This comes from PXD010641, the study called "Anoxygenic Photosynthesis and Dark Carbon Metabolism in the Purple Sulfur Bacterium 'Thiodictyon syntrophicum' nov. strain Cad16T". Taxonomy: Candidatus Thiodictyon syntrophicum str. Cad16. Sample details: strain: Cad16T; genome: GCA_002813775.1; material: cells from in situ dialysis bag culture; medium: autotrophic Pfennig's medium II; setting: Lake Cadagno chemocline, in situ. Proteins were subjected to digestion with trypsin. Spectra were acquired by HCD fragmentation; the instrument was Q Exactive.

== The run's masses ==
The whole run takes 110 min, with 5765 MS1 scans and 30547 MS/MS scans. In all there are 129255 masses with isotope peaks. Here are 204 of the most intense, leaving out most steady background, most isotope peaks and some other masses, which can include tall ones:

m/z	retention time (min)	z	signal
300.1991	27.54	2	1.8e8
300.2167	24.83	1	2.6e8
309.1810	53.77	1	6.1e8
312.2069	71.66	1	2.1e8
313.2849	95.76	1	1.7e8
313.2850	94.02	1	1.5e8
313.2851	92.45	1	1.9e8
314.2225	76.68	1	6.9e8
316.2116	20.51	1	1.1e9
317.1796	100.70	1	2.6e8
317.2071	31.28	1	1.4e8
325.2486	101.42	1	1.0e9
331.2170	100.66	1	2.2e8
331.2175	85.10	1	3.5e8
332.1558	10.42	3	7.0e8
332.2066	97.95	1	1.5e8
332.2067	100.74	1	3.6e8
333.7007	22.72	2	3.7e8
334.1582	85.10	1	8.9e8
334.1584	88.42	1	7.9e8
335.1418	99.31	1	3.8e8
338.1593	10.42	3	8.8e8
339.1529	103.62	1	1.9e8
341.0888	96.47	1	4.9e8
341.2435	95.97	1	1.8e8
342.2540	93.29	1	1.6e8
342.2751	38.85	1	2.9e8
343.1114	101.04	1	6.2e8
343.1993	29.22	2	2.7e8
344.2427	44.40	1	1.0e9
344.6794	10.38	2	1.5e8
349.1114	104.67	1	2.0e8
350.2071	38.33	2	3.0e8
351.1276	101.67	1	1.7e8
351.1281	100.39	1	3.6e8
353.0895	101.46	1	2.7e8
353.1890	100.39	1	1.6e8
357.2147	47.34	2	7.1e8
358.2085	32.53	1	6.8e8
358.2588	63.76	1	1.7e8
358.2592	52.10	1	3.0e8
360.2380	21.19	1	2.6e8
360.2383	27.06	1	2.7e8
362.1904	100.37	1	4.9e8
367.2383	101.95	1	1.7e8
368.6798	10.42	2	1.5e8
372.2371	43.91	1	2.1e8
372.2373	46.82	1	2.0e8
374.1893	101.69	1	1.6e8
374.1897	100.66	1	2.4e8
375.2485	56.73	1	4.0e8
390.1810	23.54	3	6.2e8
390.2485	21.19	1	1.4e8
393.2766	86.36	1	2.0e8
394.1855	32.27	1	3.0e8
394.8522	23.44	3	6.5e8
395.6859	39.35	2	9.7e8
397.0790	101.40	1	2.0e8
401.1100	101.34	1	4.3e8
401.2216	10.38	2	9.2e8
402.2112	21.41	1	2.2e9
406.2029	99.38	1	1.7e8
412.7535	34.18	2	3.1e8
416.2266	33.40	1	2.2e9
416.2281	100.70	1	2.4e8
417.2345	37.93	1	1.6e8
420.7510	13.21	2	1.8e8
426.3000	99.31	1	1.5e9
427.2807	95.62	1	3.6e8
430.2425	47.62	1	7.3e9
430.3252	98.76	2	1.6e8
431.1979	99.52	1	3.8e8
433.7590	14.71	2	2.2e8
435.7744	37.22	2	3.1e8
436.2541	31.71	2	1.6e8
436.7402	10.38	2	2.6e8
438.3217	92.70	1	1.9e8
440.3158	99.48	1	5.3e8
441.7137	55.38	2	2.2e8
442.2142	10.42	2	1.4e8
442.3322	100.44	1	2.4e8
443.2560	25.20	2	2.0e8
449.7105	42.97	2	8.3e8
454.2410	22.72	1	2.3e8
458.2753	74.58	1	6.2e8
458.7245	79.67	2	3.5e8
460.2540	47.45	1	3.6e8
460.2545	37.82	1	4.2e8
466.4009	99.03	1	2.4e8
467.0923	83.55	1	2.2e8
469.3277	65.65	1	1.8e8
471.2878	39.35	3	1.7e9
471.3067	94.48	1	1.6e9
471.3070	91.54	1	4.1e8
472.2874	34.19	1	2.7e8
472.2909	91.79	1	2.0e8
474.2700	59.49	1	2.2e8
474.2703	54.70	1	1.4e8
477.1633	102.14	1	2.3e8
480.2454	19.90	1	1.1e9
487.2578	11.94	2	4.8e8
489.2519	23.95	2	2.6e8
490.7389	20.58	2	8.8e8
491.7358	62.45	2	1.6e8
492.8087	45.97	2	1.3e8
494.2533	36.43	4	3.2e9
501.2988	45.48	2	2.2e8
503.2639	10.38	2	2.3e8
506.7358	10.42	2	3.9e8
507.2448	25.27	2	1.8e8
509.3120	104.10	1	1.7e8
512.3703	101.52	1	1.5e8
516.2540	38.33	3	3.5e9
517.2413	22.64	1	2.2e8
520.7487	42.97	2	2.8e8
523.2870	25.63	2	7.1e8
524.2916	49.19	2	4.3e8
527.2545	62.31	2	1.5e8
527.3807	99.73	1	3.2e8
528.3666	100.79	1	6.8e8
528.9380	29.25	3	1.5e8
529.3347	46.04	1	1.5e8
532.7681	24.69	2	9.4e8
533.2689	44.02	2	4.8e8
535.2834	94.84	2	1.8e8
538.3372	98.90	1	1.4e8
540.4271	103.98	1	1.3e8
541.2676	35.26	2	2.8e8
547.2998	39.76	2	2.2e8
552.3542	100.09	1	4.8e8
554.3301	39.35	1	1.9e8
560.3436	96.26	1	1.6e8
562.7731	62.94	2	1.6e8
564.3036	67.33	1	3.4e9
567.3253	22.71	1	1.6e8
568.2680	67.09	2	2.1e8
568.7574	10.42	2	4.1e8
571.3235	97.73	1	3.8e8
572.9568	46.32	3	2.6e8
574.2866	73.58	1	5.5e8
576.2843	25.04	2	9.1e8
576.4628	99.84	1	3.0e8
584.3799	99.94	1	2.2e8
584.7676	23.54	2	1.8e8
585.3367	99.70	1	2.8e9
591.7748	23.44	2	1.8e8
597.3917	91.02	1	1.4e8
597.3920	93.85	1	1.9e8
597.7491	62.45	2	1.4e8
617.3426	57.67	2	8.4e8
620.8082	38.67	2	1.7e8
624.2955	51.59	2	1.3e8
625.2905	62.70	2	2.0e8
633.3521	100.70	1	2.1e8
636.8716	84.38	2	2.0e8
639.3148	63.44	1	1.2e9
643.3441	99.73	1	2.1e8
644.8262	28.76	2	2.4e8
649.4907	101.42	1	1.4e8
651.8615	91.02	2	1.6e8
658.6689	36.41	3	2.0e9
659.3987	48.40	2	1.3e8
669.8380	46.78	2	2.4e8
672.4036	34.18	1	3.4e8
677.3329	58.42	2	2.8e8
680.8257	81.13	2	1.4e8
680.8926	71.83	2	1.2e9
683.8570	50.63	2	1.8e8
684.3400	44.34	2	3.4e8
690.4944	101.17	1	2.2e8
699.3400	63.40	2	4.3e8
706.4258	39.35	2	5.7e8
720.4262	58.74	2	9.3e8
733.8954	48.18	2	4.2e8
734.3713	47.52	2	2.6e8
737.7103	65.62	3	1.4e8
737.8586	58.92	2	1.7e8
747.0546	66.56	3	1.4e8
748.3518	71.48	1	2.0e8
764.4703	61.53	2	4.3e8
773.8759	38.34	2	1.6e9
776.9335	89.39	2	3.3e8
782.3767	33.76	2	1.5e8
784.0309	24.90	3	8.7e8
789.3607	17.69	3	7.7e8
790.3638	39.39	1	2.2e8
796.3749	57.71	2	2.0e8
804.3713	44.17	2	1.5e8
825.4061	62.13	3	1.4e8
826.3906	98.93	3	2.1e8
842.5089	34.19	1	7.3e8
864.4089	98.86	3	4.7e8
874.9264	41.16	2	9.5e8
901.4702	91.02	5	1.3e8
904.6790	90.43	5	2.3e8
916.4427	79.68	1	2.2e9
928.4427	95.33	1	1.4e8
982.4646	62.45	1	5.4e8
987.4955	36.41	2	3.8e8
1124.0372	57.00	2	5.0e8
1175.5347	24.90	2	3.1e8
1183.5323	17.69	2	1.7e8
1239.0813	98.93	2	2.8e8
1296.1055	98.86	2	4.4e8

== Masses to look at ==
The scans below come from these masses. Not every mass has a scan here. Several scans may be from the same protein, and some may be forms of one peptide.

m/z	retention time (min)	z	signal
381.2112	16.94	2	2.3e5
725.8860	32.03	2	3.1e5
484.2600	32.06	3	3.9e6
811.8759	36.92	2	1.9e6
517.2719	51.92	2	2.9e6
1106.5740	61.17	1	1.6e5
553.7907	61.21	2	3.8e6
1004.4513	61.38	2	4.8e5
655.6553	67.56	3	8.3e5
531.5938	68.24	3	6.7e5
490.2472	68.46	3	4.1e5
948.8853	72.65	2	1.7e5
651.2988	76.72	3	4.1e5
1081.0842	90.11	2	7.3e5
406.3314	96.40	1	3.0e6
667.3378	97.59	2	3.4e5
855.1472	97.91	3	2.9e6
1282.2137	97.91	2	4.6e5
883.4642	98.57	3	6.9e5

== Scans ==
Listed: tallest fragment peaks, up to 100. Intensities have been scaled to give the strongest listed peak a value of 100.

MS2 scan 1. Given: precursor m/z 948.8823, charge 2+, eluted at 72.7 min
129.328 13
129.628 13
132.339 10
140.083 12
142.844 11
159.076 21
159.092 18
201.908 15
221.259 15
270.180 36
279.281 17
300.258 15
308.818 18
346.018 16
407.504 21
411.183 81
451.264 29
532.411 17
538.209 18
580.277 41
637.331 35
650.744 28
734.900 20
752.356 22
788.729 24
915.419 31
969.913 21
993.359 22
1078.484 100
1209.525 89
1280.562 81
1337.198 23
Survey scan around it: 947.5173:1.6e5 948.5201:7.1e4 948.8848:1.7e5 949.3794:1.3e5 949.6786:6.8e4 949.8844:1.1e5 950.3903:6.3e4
Annotation: y8+ at 1078.484 | y9+ at 1209.525 | y10+ at 1280.562 | y5+ at 637.331 | y7+ at 915.419 | y3+ at 451.264 | y6+ at 752.356 | a2+ at 159.076
Peptide candidates:
1. DAGDEEAMYYDADYIR (prob. 90%)

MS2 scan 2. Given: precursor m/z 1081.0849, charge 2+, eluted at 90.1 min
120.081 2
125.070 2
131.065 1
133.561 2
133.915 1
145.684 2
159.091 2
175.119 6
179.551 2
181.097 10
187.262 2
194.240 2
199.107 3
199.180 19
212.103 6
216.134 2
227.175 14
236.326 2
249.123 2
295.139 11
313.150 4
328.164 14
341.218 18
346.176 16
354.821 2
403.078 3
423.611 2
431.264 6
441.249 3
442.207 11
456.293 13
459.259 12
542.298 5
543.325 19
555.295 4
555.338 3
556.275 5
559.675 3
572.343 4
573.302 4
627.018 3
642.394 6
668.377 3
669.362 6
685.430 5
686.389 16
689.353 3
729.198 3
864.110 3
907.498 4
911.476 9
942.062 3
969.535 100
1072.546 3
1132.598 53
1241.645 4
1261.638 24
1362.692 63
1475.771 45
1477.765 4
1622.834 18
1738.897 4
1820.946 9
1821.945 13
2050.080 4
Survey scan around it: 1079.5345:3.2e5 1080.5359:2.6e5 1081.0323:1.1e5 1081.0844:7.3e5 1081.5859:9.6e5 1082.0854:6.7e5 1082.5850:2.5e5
Annotation: y9+ at 969.535 | y12+ at 1362.692 | y10+ at 1132.598 | y13+ at 1475.771 | y11+ at 1261.638 | y5+ at 543.325 | a2+ at 199.180 | y14+ at 1622.834 | b3+ at 341.218 | b6+ at 686.389 | int. PTF at 346.176 | b2+ at 227.175 | int. PTF-H2O at 328.164 | y4+ at 456.293 | y16+ M+1 at 1821.945 | int. PTFI at 459.259 | int. NPT-H2O at 295.139 | int. PT-H2O at 181.097 | y16+ at 1820.946 | b6-NH3+ at 669.362 | y6+ at 642.394 | int. NP at 212.103 | y1+ at 175.119 | int. NPT at 313.150 | int. PT at 199.107 | b6-H2O+ at 668.377 | int. PTFITE at 689.353 | int. TF at 249.123 | imm. F at 120.081
Peptide candidates:
1. LINPTFITEYPTEVSPLAR (prob. 99%)

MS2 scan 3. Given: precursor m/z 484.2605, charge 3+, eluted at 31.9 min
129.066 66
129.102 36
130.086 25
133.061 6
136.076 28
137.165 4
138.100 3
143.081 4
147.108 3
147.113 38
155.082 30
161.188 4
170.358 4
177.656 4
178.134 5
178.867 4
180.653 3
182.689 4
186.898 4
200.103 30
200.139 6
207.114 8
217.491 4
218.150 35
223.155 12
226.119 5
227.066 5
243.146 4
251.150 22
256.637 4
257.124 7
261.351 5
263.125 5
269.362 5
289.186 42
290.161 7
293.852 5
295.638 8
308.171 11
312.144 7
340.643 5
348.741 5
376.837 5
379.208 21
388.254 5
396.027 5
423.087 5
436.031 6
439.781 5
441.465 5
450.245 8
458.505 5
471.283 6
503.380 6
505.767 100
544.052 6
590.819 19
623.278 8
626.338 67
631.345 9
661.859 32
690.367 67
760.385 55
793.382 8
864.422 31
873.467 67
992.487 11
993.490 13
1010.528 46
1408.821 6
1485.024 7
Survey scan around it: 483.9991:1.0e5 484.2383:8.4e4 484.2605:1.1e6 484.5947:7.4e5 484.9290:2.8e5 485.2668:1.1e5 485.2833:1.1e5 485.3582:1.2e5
Annotation: y9++ at 505.767 | y14++ at 690.367 | y12++ at 626.338 | y8+ at 873.467 | b2+ at 129.066 | y7+ at 760.385 | y9+ at 1010.528 | y3+ at 289.186 | y1+ at 147.113 | y1-H2O+ at 129.102 | y2+ at 218.150 | y13++ at 661.859 | b3+ at 200.103 | y1-NH3+ at 130.086 | int. IH at 251.150 | int. AGIH at 379.208 | y11++ at 590.819 | int. IH-CO at 223.155 | int. GIH at 308.171 | y6+ at 631.345 | int. GAAG at 257.124 | y2-H2O+ at 200.139 | y4+ at 388.254 | int. AA at 143.081
Peptide candidates:
1. AGAAGIHIEDQVAAK (prob. 99%)

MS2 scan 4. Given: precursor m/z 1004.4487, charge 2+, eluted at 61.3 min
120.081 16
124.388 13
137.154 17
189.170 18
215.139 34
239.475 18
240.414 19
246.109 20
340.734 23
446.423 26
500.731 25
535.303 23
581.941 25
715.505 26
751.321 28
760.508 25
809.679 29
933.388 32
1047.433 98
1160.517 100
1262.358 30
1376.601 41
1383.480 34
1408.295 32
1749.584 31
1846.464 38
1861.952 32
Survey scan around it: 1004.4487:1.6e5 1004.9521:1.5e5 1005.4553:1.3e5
Annotation: y10+ at 1160.517 | y9+ at 1047.433 | y12+ at 1376.601 | a2+ at 215.139 | y8+ at 933.388 | imm. F at 120.081
Peptide candidates:
1. EIANGFSELNDAEDQAER (prob. 60%)

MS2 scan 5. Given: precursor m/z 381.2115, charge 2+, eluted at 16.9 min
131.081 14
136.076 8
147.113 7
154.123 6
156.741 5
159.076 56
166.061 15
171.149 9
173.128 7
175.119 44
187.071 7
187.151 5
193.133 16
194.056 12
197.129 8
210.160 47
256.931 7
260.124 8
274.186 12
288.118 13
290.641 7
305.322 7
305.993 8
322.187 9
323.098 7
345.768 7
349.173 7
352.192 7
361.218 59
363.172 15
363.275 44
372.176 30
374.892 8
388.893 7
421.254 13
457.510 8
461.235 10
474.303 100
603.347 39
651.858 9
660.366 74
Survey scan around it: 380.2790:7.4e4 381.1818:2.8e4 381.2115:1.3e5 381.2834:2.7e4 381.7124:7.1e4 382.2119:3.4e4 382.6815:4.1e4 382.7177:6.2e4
Annotation: y4+ at 474.303 | y6+ at 660.366 | y3+ at 361.218 | b2+ at 159.076 | y1+ at 175.119 | y5+ at 603.347 | a2+ at 131.081 | b3+ at 288.118 | y2+ at 274.186 | a3+ at 260.124 | int. GE at 187.071
Peptide candidates:
1. TGELSVR (prob. 99%)

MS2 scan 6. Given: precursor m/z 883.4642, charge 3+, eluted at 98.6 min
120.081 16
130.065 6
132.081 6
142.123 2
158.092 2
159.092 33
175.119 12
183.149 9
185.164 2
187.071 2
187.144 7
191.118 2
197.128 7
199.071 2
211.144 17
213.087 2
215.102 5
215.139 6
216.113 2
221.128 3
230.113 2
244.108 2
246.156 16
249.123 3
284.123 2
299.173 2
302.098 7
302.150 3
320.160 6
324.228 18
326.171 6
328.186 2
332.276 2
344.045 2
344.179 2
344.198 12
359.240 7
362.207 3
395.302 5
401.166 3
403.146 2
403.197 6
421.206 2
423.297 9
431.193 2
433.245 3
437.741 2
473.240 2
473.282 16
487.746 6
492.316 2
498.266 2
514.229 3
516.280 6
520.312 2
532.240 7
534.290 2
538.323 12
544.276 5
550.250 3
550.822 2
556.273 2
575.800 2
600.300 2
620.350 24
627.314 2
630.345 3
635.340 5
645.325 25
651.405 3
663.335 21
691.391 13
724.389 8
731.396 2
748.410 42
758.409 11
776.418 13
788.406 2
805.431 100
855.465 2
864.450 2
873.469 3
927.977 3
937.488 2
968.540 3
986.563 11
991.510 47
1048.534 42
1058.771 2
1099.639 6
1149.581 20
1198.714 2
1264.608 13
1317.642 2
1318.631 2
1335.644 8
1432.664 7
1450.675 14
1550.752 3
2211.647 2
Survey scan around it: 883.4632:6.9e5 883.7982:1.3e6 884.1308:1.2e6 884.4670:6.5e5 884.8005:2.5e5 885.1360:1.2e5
Annotation: y8+ at 805.431 | y9+ at 991.510 | y10+ at 1048.534 | y7+ at 748.410 | imm. W at 159.092 | b6-H2O+ at 645.325 | y5+ at 620.350 | b6+ at 663.335 | y11+ at 1149.581 | int. LPL at 324.228 | int. LP at 211.144 | y4+ at 473.282 | y2+ at 246.156 | imm. F at 120.081 | y14+ at 1450.675 | y12+ at 1264.608 | y6+ at 691.391 | b7+ at 776.418 | y1+ at 175.119 | int. PLLVD at 538.323 | b3-H2O+ at 344.198 | b7-H2O+ at 758.409 | b9+ at 986.563 | int. LP-CO at 183.149 | int. PLLV at 423.297 | y13+ at 1335.644 | y14-H2O+ at 1432.664 | b2-H2O+ at 197.128 | y3+ at 359.240 | a2+ at 187.144 | int. DAD at 302.098 | y9-NH3++ at 487.746 | b2+ at 215.139 | b10+ at 1099.639 | int. TFA at 320.160 | int. TEL-H2O at 326.171 | b5-H2O+ at 516.280 | int. VD at 215.102 | a6+ at 635.340 | y18-H2O++ at 927.977 | b3+ at 362.207 | int. TFA-H2O at 302.150 | int. TF at 249.123 | b4+ at 433.245 | int. TF-CO at 221.128 | b8+ at 873.469 | int. VDAD at 401.166 | b9-H2O+ at 968.540 | b5+ at 534.290 | int. DADT at 403.146 | int. GW at 244.108 | int. NIA at 299.173 | int. TFAT at 421.206 | y13-H2O+ at 1317.642 | y8-NH3+ at 788.406 | b11+ at 1198.714 | b8-H2O+ at 855.465 | int. LVD at 328.186 | int. GW-CO at 216.113 | int. DA at 187.071 | int. TEL at 344.179 | y1-NH3+ at 158.092
Peptide candidates:
1. ITFATELPLLVDADTGWGGAFNIAR (prob. 99%)

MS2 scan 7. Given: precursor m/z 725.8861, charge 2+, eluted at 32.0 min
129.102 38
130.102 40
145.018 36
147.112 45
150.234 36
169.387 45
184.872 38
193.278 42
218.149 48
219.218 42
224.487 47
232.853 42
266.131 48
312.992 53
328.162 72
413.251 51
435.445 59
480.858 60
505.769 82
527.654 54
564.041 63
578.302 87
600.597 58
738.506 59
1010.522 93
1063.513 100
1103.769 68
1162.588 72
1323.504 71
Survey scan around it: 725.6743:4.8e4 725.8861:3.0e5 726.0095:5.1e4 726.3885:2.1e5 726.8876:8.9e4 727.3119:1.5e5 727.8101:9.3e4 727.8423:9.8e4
The same neutral mass as scan 3, at another charge and at about the same time. Shared peaks include that scan's y1+, y2+, y9+ and y9++.
Annotation: b11+ at 1063.513 | y9+ at 1010.522 | b7+ at 578.302 | y9++ at 505.769 | b5+ at 328.162 | b12+ at 1162.588 | y2+ at 218.149 | y1+ at 147.112 | y1-H2O+ at 129.102
Peptide candidates:
1. AGAAGIHIEDQVAAK (prob. 99%)

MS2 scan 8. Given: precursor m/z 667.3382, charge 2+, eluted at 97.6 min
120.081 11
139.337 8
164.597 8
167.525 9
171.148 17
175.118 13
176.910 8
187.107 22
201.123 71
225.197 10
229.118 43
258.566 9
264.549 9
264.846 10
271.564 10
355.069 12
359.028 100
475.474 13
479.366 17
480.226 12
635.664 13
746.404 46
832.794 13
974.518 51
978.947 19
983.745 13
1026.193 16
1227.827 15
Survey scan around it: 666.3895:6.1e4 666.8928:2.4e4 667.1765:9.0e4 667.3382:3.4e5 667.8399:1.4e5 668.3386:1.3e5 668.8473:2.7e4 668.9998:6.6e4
Annotation: a2+ at 201.123 | y8+ at 974.518 | y6+ at 746.404 | b2+ at 229.118 | y1+ at 175.118
Peptide candidates:
1. DLMDLTEDLLR (prob. 80%)

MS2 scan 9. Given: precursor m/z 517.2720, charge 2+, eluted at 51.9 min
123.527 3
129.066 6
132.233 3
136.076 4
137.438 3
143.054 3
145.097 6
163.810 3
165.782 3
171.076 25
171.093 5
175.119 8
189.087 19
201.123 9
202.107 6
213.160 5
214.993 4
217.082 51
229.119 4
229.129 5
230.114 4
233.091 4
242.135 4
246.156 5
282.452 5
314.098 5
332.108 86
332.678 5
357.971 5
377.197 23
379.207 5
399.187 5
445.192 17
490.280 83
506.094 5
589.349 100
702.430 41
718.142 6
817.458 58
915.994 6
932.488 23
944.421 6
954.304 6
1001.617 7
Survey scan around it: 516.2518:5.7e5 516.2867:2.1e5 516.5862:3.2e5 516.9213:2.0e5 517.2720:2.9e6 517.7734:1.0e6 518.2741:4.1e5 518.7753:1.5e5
Annotation: y5+ at 589.349 | b3+ at 332.108 | y4+ at 490.280 | y7+ at 817.458 | b2+ at 217.082 | y6+ at 702.430 | y3+ at 377.197 | y8+ at 932.488 | a2+ at 189.087 | b4+ at 445.192 | int. DL-CO at 201.123 | y1+ at 175.119 | y2-NH3+ at 229.129 | y2+ at 246.156 | int. LV at 213.160 | b3-H2O+ at 314.098 | int. DL at 229.119
Peptide candidates:
1. TDDLVIMAR (prob. 99%)

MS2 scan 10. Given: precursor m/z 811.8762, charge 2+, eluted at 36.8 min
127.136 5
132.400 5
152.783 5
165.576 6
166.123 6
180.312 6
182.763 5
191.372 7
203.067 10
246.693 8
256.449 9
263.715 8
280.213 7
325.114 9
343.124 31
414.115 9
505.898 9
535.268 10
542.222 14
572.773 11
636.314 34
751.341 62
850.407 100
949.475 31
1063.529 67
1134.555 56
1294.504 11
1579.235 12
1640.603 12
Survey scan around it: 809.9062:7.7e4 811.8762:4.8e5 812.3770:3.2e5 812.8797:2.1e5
Annotation: y7+ at 850.407 | y9+ at 1063.529 | y6+ at 751.341 | y10+ at 1134.555 | y5+ at 636.314 | b4-H2O+ at 343.124 | y8+ at 949.475 | b6-H2O+ at 542.222 | b2+ at 203.067 | y4+ at 535.268
Peptide candidates:
1. SDGTQANVVDTMQTR (prob. 99%)

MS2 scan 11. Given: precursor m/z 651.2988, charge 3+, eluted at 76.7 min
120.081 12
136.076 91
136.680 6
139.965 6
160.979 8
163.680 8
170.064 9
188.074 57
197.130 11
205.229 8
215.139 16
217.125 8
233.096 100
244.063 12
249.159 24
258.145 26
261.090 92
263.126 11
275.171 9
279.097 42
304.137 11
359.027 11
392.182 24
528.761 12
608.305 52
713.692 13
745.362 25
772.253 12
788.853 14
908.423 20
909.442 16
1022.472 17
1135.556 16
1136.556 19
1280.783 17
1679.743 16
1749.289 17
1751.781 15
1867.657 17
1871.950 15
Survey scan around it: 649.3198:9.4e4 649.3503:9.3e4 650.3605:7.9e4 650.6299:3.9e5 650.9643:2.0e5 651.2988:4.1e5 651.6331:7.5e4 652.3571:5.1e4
Annotation: a2+ at 233.096 | b2+ at 261.090 | imm. Y at 136.076 | y5+ at 608.305 | int. YD at 279.097 | y2-NH3+ at 258.145 | y6+ at 745.362 | int. LYD at 392.182 | y7+ at 908.423 | y9+ M+1 at 1136.556 | y8+ at 1022.472 | y9+ at 1135.556 | y12++ at 788.853 | imm. F at 120.081 | y2+ at 275.171
Peptide candidates:
1. MELYDYLNYHGFEQK selected as M+2 (prob. 99%)

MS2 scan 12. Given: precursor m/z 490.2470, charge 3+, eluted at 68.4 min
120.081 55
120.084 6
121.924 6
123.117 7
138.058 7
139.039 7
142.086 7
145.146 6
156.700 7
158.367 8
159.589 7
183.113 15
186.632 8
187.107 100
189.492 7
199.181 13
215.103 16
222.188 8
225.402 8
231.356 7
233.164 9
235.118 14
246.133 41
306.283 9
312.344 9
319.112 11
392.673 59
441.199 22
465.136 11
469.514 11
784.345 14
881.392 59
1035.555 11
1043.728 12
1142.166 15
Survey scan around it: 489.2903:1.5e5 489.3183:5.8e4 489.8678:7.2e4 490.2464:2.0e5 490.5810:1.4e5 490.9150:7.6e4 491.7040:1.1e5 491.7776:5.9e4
Annotation: a2+ at 187.107 | y6++ at 392.673 | y7+ at 881.392 | imm. F at 120.081 | y7++ at 441.199 | b2+ at 215.103 | int. PH at 235.118 | y6+ at 784.345
Peptide candidates:
1. DVLLFPHMRPED (prob. 90%)

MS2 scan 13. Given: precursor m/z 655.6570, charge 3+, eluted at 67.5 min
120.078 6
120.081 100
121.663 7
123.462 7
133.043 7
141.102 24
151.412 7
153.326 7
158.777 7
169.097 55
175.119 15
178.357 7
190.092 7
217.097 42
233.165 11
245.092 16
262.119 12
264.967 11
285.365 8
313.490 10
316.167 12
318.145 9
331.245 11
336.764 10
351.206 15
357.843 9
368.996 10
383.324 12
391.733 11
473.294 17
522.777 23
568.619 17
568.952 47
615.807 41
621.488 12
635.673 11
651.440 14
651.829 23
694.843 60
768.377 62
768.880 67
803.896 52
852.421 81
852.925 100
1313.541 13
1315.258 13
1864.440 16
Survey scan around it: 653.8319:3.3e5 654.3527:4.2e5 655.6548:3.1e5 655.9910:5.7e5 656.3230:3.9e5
Annotation: imm. F at 120.081 | y16++ M+1 at 852.925 | y16++ at 852.421 | y14++ M+1 at 768.880 | y14++ at 768.377 | y13++ at 694.843 | int. PA at 169.097 | y15++ at 803.896 | y11++ at 615.807 | int. PA-CO at 141.102 | y9++ at 522.777 | y16+++ at 568.619 | y4+ at 473.294 | b2-NH3+ at 245.092 | y6++ at 351.206 | y1+ at 175.119 | int. PAF at 316.167 | b2+ at 262.119
Peptide candidates:
1. FNPAFSAADIDDLDAARR (prob. 99%)

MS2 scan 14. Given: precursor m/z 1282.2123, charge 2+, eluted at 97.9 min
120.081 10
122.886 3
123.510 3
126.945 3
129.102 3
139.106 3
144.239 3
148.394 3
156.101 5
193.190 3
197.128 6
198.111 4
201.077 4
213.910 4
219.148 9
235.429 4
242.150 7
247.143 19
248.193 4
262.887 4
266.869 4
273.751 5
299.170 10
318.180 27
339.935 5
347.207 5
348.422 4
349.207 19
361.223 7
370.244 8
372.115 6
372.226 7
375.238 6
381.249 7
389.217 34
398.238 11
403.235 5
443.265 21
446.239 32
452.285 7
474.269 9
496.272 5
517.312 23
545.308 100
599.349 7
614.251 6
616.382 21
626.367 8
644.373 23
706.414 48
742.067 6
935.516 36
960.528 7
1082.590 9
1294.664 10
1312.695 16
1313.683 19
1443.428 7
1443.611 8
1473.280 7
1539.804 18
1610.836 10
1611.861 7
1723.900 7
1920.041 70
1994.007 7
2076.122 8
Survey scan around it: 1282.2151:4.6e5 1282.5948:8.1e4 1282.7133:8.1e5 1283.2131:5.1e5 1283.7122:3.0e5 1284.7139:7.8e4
Annotation: b6+ at 545.308 | y18+ at 1920.041 | y6+ at 706.414 | y9+ at 935.516 | b4+ at 389.217 | b3+ at 318.180 | a6+ at 517.312 | b7+ at 644.373 | a7+ at 616.382 | b2+ at 247.143 | y3+ at 349.207 | y14+ at 1539.804 | int. VLAN at 398.238 | y15+ at 1610.836 | imm. F at 120.081 | int. LAN at 299.170 | y12-H2O+ at 1294.664 | y10+ at 1082.590 | a2+ at 219.148 | b7-H2O+ at 626.367 | y20+ at 2076.122 | b16-NH3+ at 1611.861 | int. PVLA at 381.249 | y18++ at 960.528 | a4+ at 361.223 | y16+ at 1723.900 | int. VAA at 242.150 | int. VP at 197.128 | y4+ at 496.272 | y1-H2O+ at 129.102
Peptide candidates:
1. FVAAVGVPVLANITEFGATPLFTTK (prob. 99%)

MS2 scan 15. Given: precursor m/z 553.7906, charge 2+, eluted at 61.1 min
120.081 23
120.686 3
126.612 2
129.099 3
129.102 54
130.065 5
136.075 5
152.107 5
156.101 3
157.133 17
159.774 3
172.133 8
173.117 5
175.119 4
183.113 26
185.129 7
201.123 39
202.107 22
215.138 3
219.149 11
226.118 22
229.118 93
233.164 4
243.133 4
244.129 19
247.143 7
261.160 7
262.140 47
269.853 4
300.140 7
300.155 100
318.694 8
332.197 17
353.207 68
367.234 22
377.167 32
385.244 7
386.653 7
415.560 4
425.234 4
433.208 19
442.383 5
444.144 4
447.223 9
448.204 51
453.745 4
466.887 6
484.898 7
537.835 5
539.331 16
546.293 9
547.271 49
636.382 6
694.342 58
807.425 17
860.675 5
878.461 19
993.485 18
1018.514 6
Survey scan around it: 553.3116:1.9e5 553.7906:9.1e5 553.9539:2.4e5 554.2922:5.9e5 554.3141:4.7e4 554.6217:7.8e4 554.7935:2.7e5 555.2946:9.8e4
Annotation: b3+ at 300.155 | b2+ at 229.118 | y6+ at 694.342 | y4+ at 448.204 | y5+ at 547.271 | y2+ at 262.140 | a2+ at 201.123 | y3+ at 377.167 | imm. F at 120.081 | int. FVAD at 433.208 | y8+ at 878.461 | y2-H2O+ at 244.129 | y9+ at 993.485 | y7+ at 807.425 | int. ALF at 332.197 | int. AL-CO at 157.133 | int. FV-CO at 219.149 | int. DALF at 447.223 | int. FV at 247.143 | int. LF at 261.160 | int. AL at 185.129 | int. LF-CO at 233.164
Peptide candidates:
1. LDALFVADKD (prob. 99%)

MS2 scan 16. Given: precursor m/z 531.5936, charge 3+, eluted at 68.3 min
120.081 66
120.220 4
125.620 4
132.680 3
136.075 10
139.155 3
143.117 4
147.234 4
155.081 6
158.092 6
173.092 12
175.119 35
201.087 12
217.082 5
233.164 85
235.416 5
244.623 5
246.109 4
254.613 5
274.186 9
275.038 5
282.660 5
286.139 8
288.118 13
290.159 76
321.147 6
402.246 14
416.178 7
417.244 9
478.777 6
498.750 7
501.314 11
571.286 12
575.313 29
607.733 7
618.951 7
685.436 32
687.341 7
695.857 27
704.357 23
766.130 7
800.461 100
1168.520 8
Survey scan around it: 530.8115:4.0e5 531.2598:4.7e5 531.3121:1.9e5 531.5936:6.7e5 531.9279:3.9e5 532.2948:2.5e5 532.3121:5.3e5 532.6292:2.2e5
Annotation: y1+ at 175.119 | y5+ at 575.313 | y6+ at 704.357 | b3+ at 288.118 | y3+ at 417.244 | y1-NH3+ at 158.092 | b2+ at 217.082
Peptide candidates:
1. TDALAVEGMESAIER selected as M+1 (prob. 90%)

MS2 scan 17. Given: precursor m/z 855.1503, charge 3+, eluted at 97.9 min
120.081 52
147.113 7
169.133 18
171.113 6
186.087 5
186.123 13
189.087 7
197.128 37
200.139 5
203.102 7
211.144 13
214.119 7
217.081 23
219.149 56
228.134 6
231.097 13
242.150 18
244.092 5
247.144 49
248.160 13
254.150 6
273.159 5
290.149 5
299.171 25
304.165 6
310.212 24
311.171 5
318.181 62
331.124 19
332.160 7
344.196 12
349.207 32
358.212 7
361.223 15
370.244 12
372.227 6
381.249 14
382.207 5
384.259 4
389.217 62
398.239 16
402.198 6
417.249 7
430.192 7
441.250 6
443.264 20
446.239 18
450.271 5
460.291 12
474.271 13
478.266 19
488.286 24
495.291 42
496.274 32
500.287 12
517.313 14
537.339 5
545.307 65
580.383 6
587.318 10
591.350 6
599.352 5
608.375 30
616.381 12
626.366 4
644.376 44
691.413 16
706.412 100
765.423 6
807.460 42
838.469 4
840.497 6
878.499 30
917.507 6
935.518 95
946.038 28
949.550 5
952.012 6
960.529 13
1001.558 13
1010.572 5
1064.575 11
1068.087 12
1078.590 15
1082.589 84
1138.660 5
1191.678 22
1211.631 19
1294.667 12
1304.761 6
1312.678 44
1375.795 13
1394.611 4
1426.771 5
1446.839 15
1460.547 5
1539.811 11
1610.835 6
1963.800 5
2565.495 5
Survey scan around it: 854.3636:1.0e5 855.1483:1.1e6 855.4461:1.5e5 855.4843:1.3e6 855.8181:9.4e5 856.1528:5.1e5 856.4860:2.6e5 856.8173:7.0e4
The same neutral mass as scan 14, in a different charge state and at about the same time. Shared peaks include that scan's y3+, y4+, y6+, y9+, y10+, y14+, y15+ and y18++.
Annotation: y6+ at 706.412 | y9+ at 935.518 | y10+ at 1082.589 | b6+ at 545.307 | b4+ at 389.217 | b3+ at 318.181 | a2+ at 219.149 | imm. F at 120.081 | b2+ at 247.144 | y12+ at 1312.678 | b7+ at 644.376 | y7+ at 807.460 | int. PVLAN at 495.291 | int. VP at 197.128 | y3+ at 349.207 | y4+ at 496.274 | int. PVLANI at 608.375 | y8+ at 878.499 | int. LAN at 299.171 | int. PVL at 310.212 | b5+ at 488.286 | y11+ at 1211.631 | y4-H2O+ at 478.266 | int. VAA at 242.150 | int. VP-CO at 169.133 | int. VLAN at 398.239 | a4+ at 361.223 | a6+ at 517.313 | int. PVLA at 381.249 | int. TE at 231.097 | y18++ at 960.529 | y2+ at 248.160 | int. PL at 211.144 | a7+ at 616.381 | y12-H2O+ at 1294.667 | a5+ at 460.291 | y14+ at 1539.811 | y10-H2O+ at 1064.575 | int. TT at 203.102 | y1+ at 147.113 | int. PLF at 358.212 | int. NI at 228.134 | y5-H2O+ at 591.350 | y15+ at 1610.835 | int. VA at 171.113 | b9+ at 840.497 | y9-H2O+ at 917.507 | y18-NH3++ at 952.012 | int. GVP at 254.150 | int. NI-CO at 200.139 | b12+ at 1138.660 | int. AN at 186.087 | b7-H2O+ at 626.366
Peptide candidates:
1. FVAAVGVPVLANITEFGATPLFTTK (prob. 90%)

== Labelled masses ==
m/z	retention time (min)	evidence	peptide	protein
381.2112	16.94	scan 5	TGELSVR	lysS
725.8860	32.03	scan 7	AGAAGIHIEDQVAAK	prpB
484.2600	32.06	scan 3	AGAAGIHIEDQVAAK	prpB
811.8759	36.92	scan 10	SDGTQANVVDTMQTR	prpB
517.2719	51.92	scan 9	TDDLVIMAR	prpB
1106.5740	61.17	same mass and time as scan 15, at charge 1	LDALFVADKD	prpB
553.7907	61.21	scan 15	LDALFVADKD	prpB
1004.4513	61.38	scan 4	EIANGFSELNDAEDQAER (uncertain)	lysS, if the peptide is right
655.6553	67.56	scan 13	FNPAFSAADIDDLDAARR	lysS
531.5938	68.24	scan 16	TDALAVEGMESAIER selected as M+1	prpB
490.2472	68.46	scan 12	DVLLFPHMRPED	lysS
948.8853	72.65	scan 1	DAGDEEAMYYDADYIR	lysS
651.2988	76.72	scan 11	MELYDYLNYHGFEQK selected as M+2	prpB
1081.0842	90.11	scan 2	LINPTFITEYPTEVSPLAR	lysS
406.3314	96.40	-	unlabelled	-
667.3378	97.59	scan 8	DLMDLTEDLLR (uncertain)	lysS, if the peptide is right
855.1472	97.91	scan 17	FVAAVGVPVLANITEFGATPLFTTK	prpB
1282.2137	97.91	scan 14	FVAAVGVPVLANITEFGATPLFTTK	prpB
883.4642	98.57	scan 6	ITFATELPLLVDADTGWGGAFNIAR	prpB

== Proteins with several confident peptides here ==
- Scans 1, 2, 5, 12 and 13: 5 peptides of Lysine--tRNA ligase (lysS, A0A2K8U624, Candidatus Thiodictyon). These scans cover residues 127-133, 330-347, 378-396, 442-457 and 488-499 of its 499 residues. Scans 4 and 8 may belong here too.
- Scans 3, 6, 7, 9, 10, 11, 14, 15, 16 and 17: 8 peptides of 2-methylisocitrate lyase (prpB, A0A2K8U1W3, Candidatus Thiodictyon). These scans cover residues 75-99, 107-121, 149-172, 198-222 and 255-294 of its 294 residues.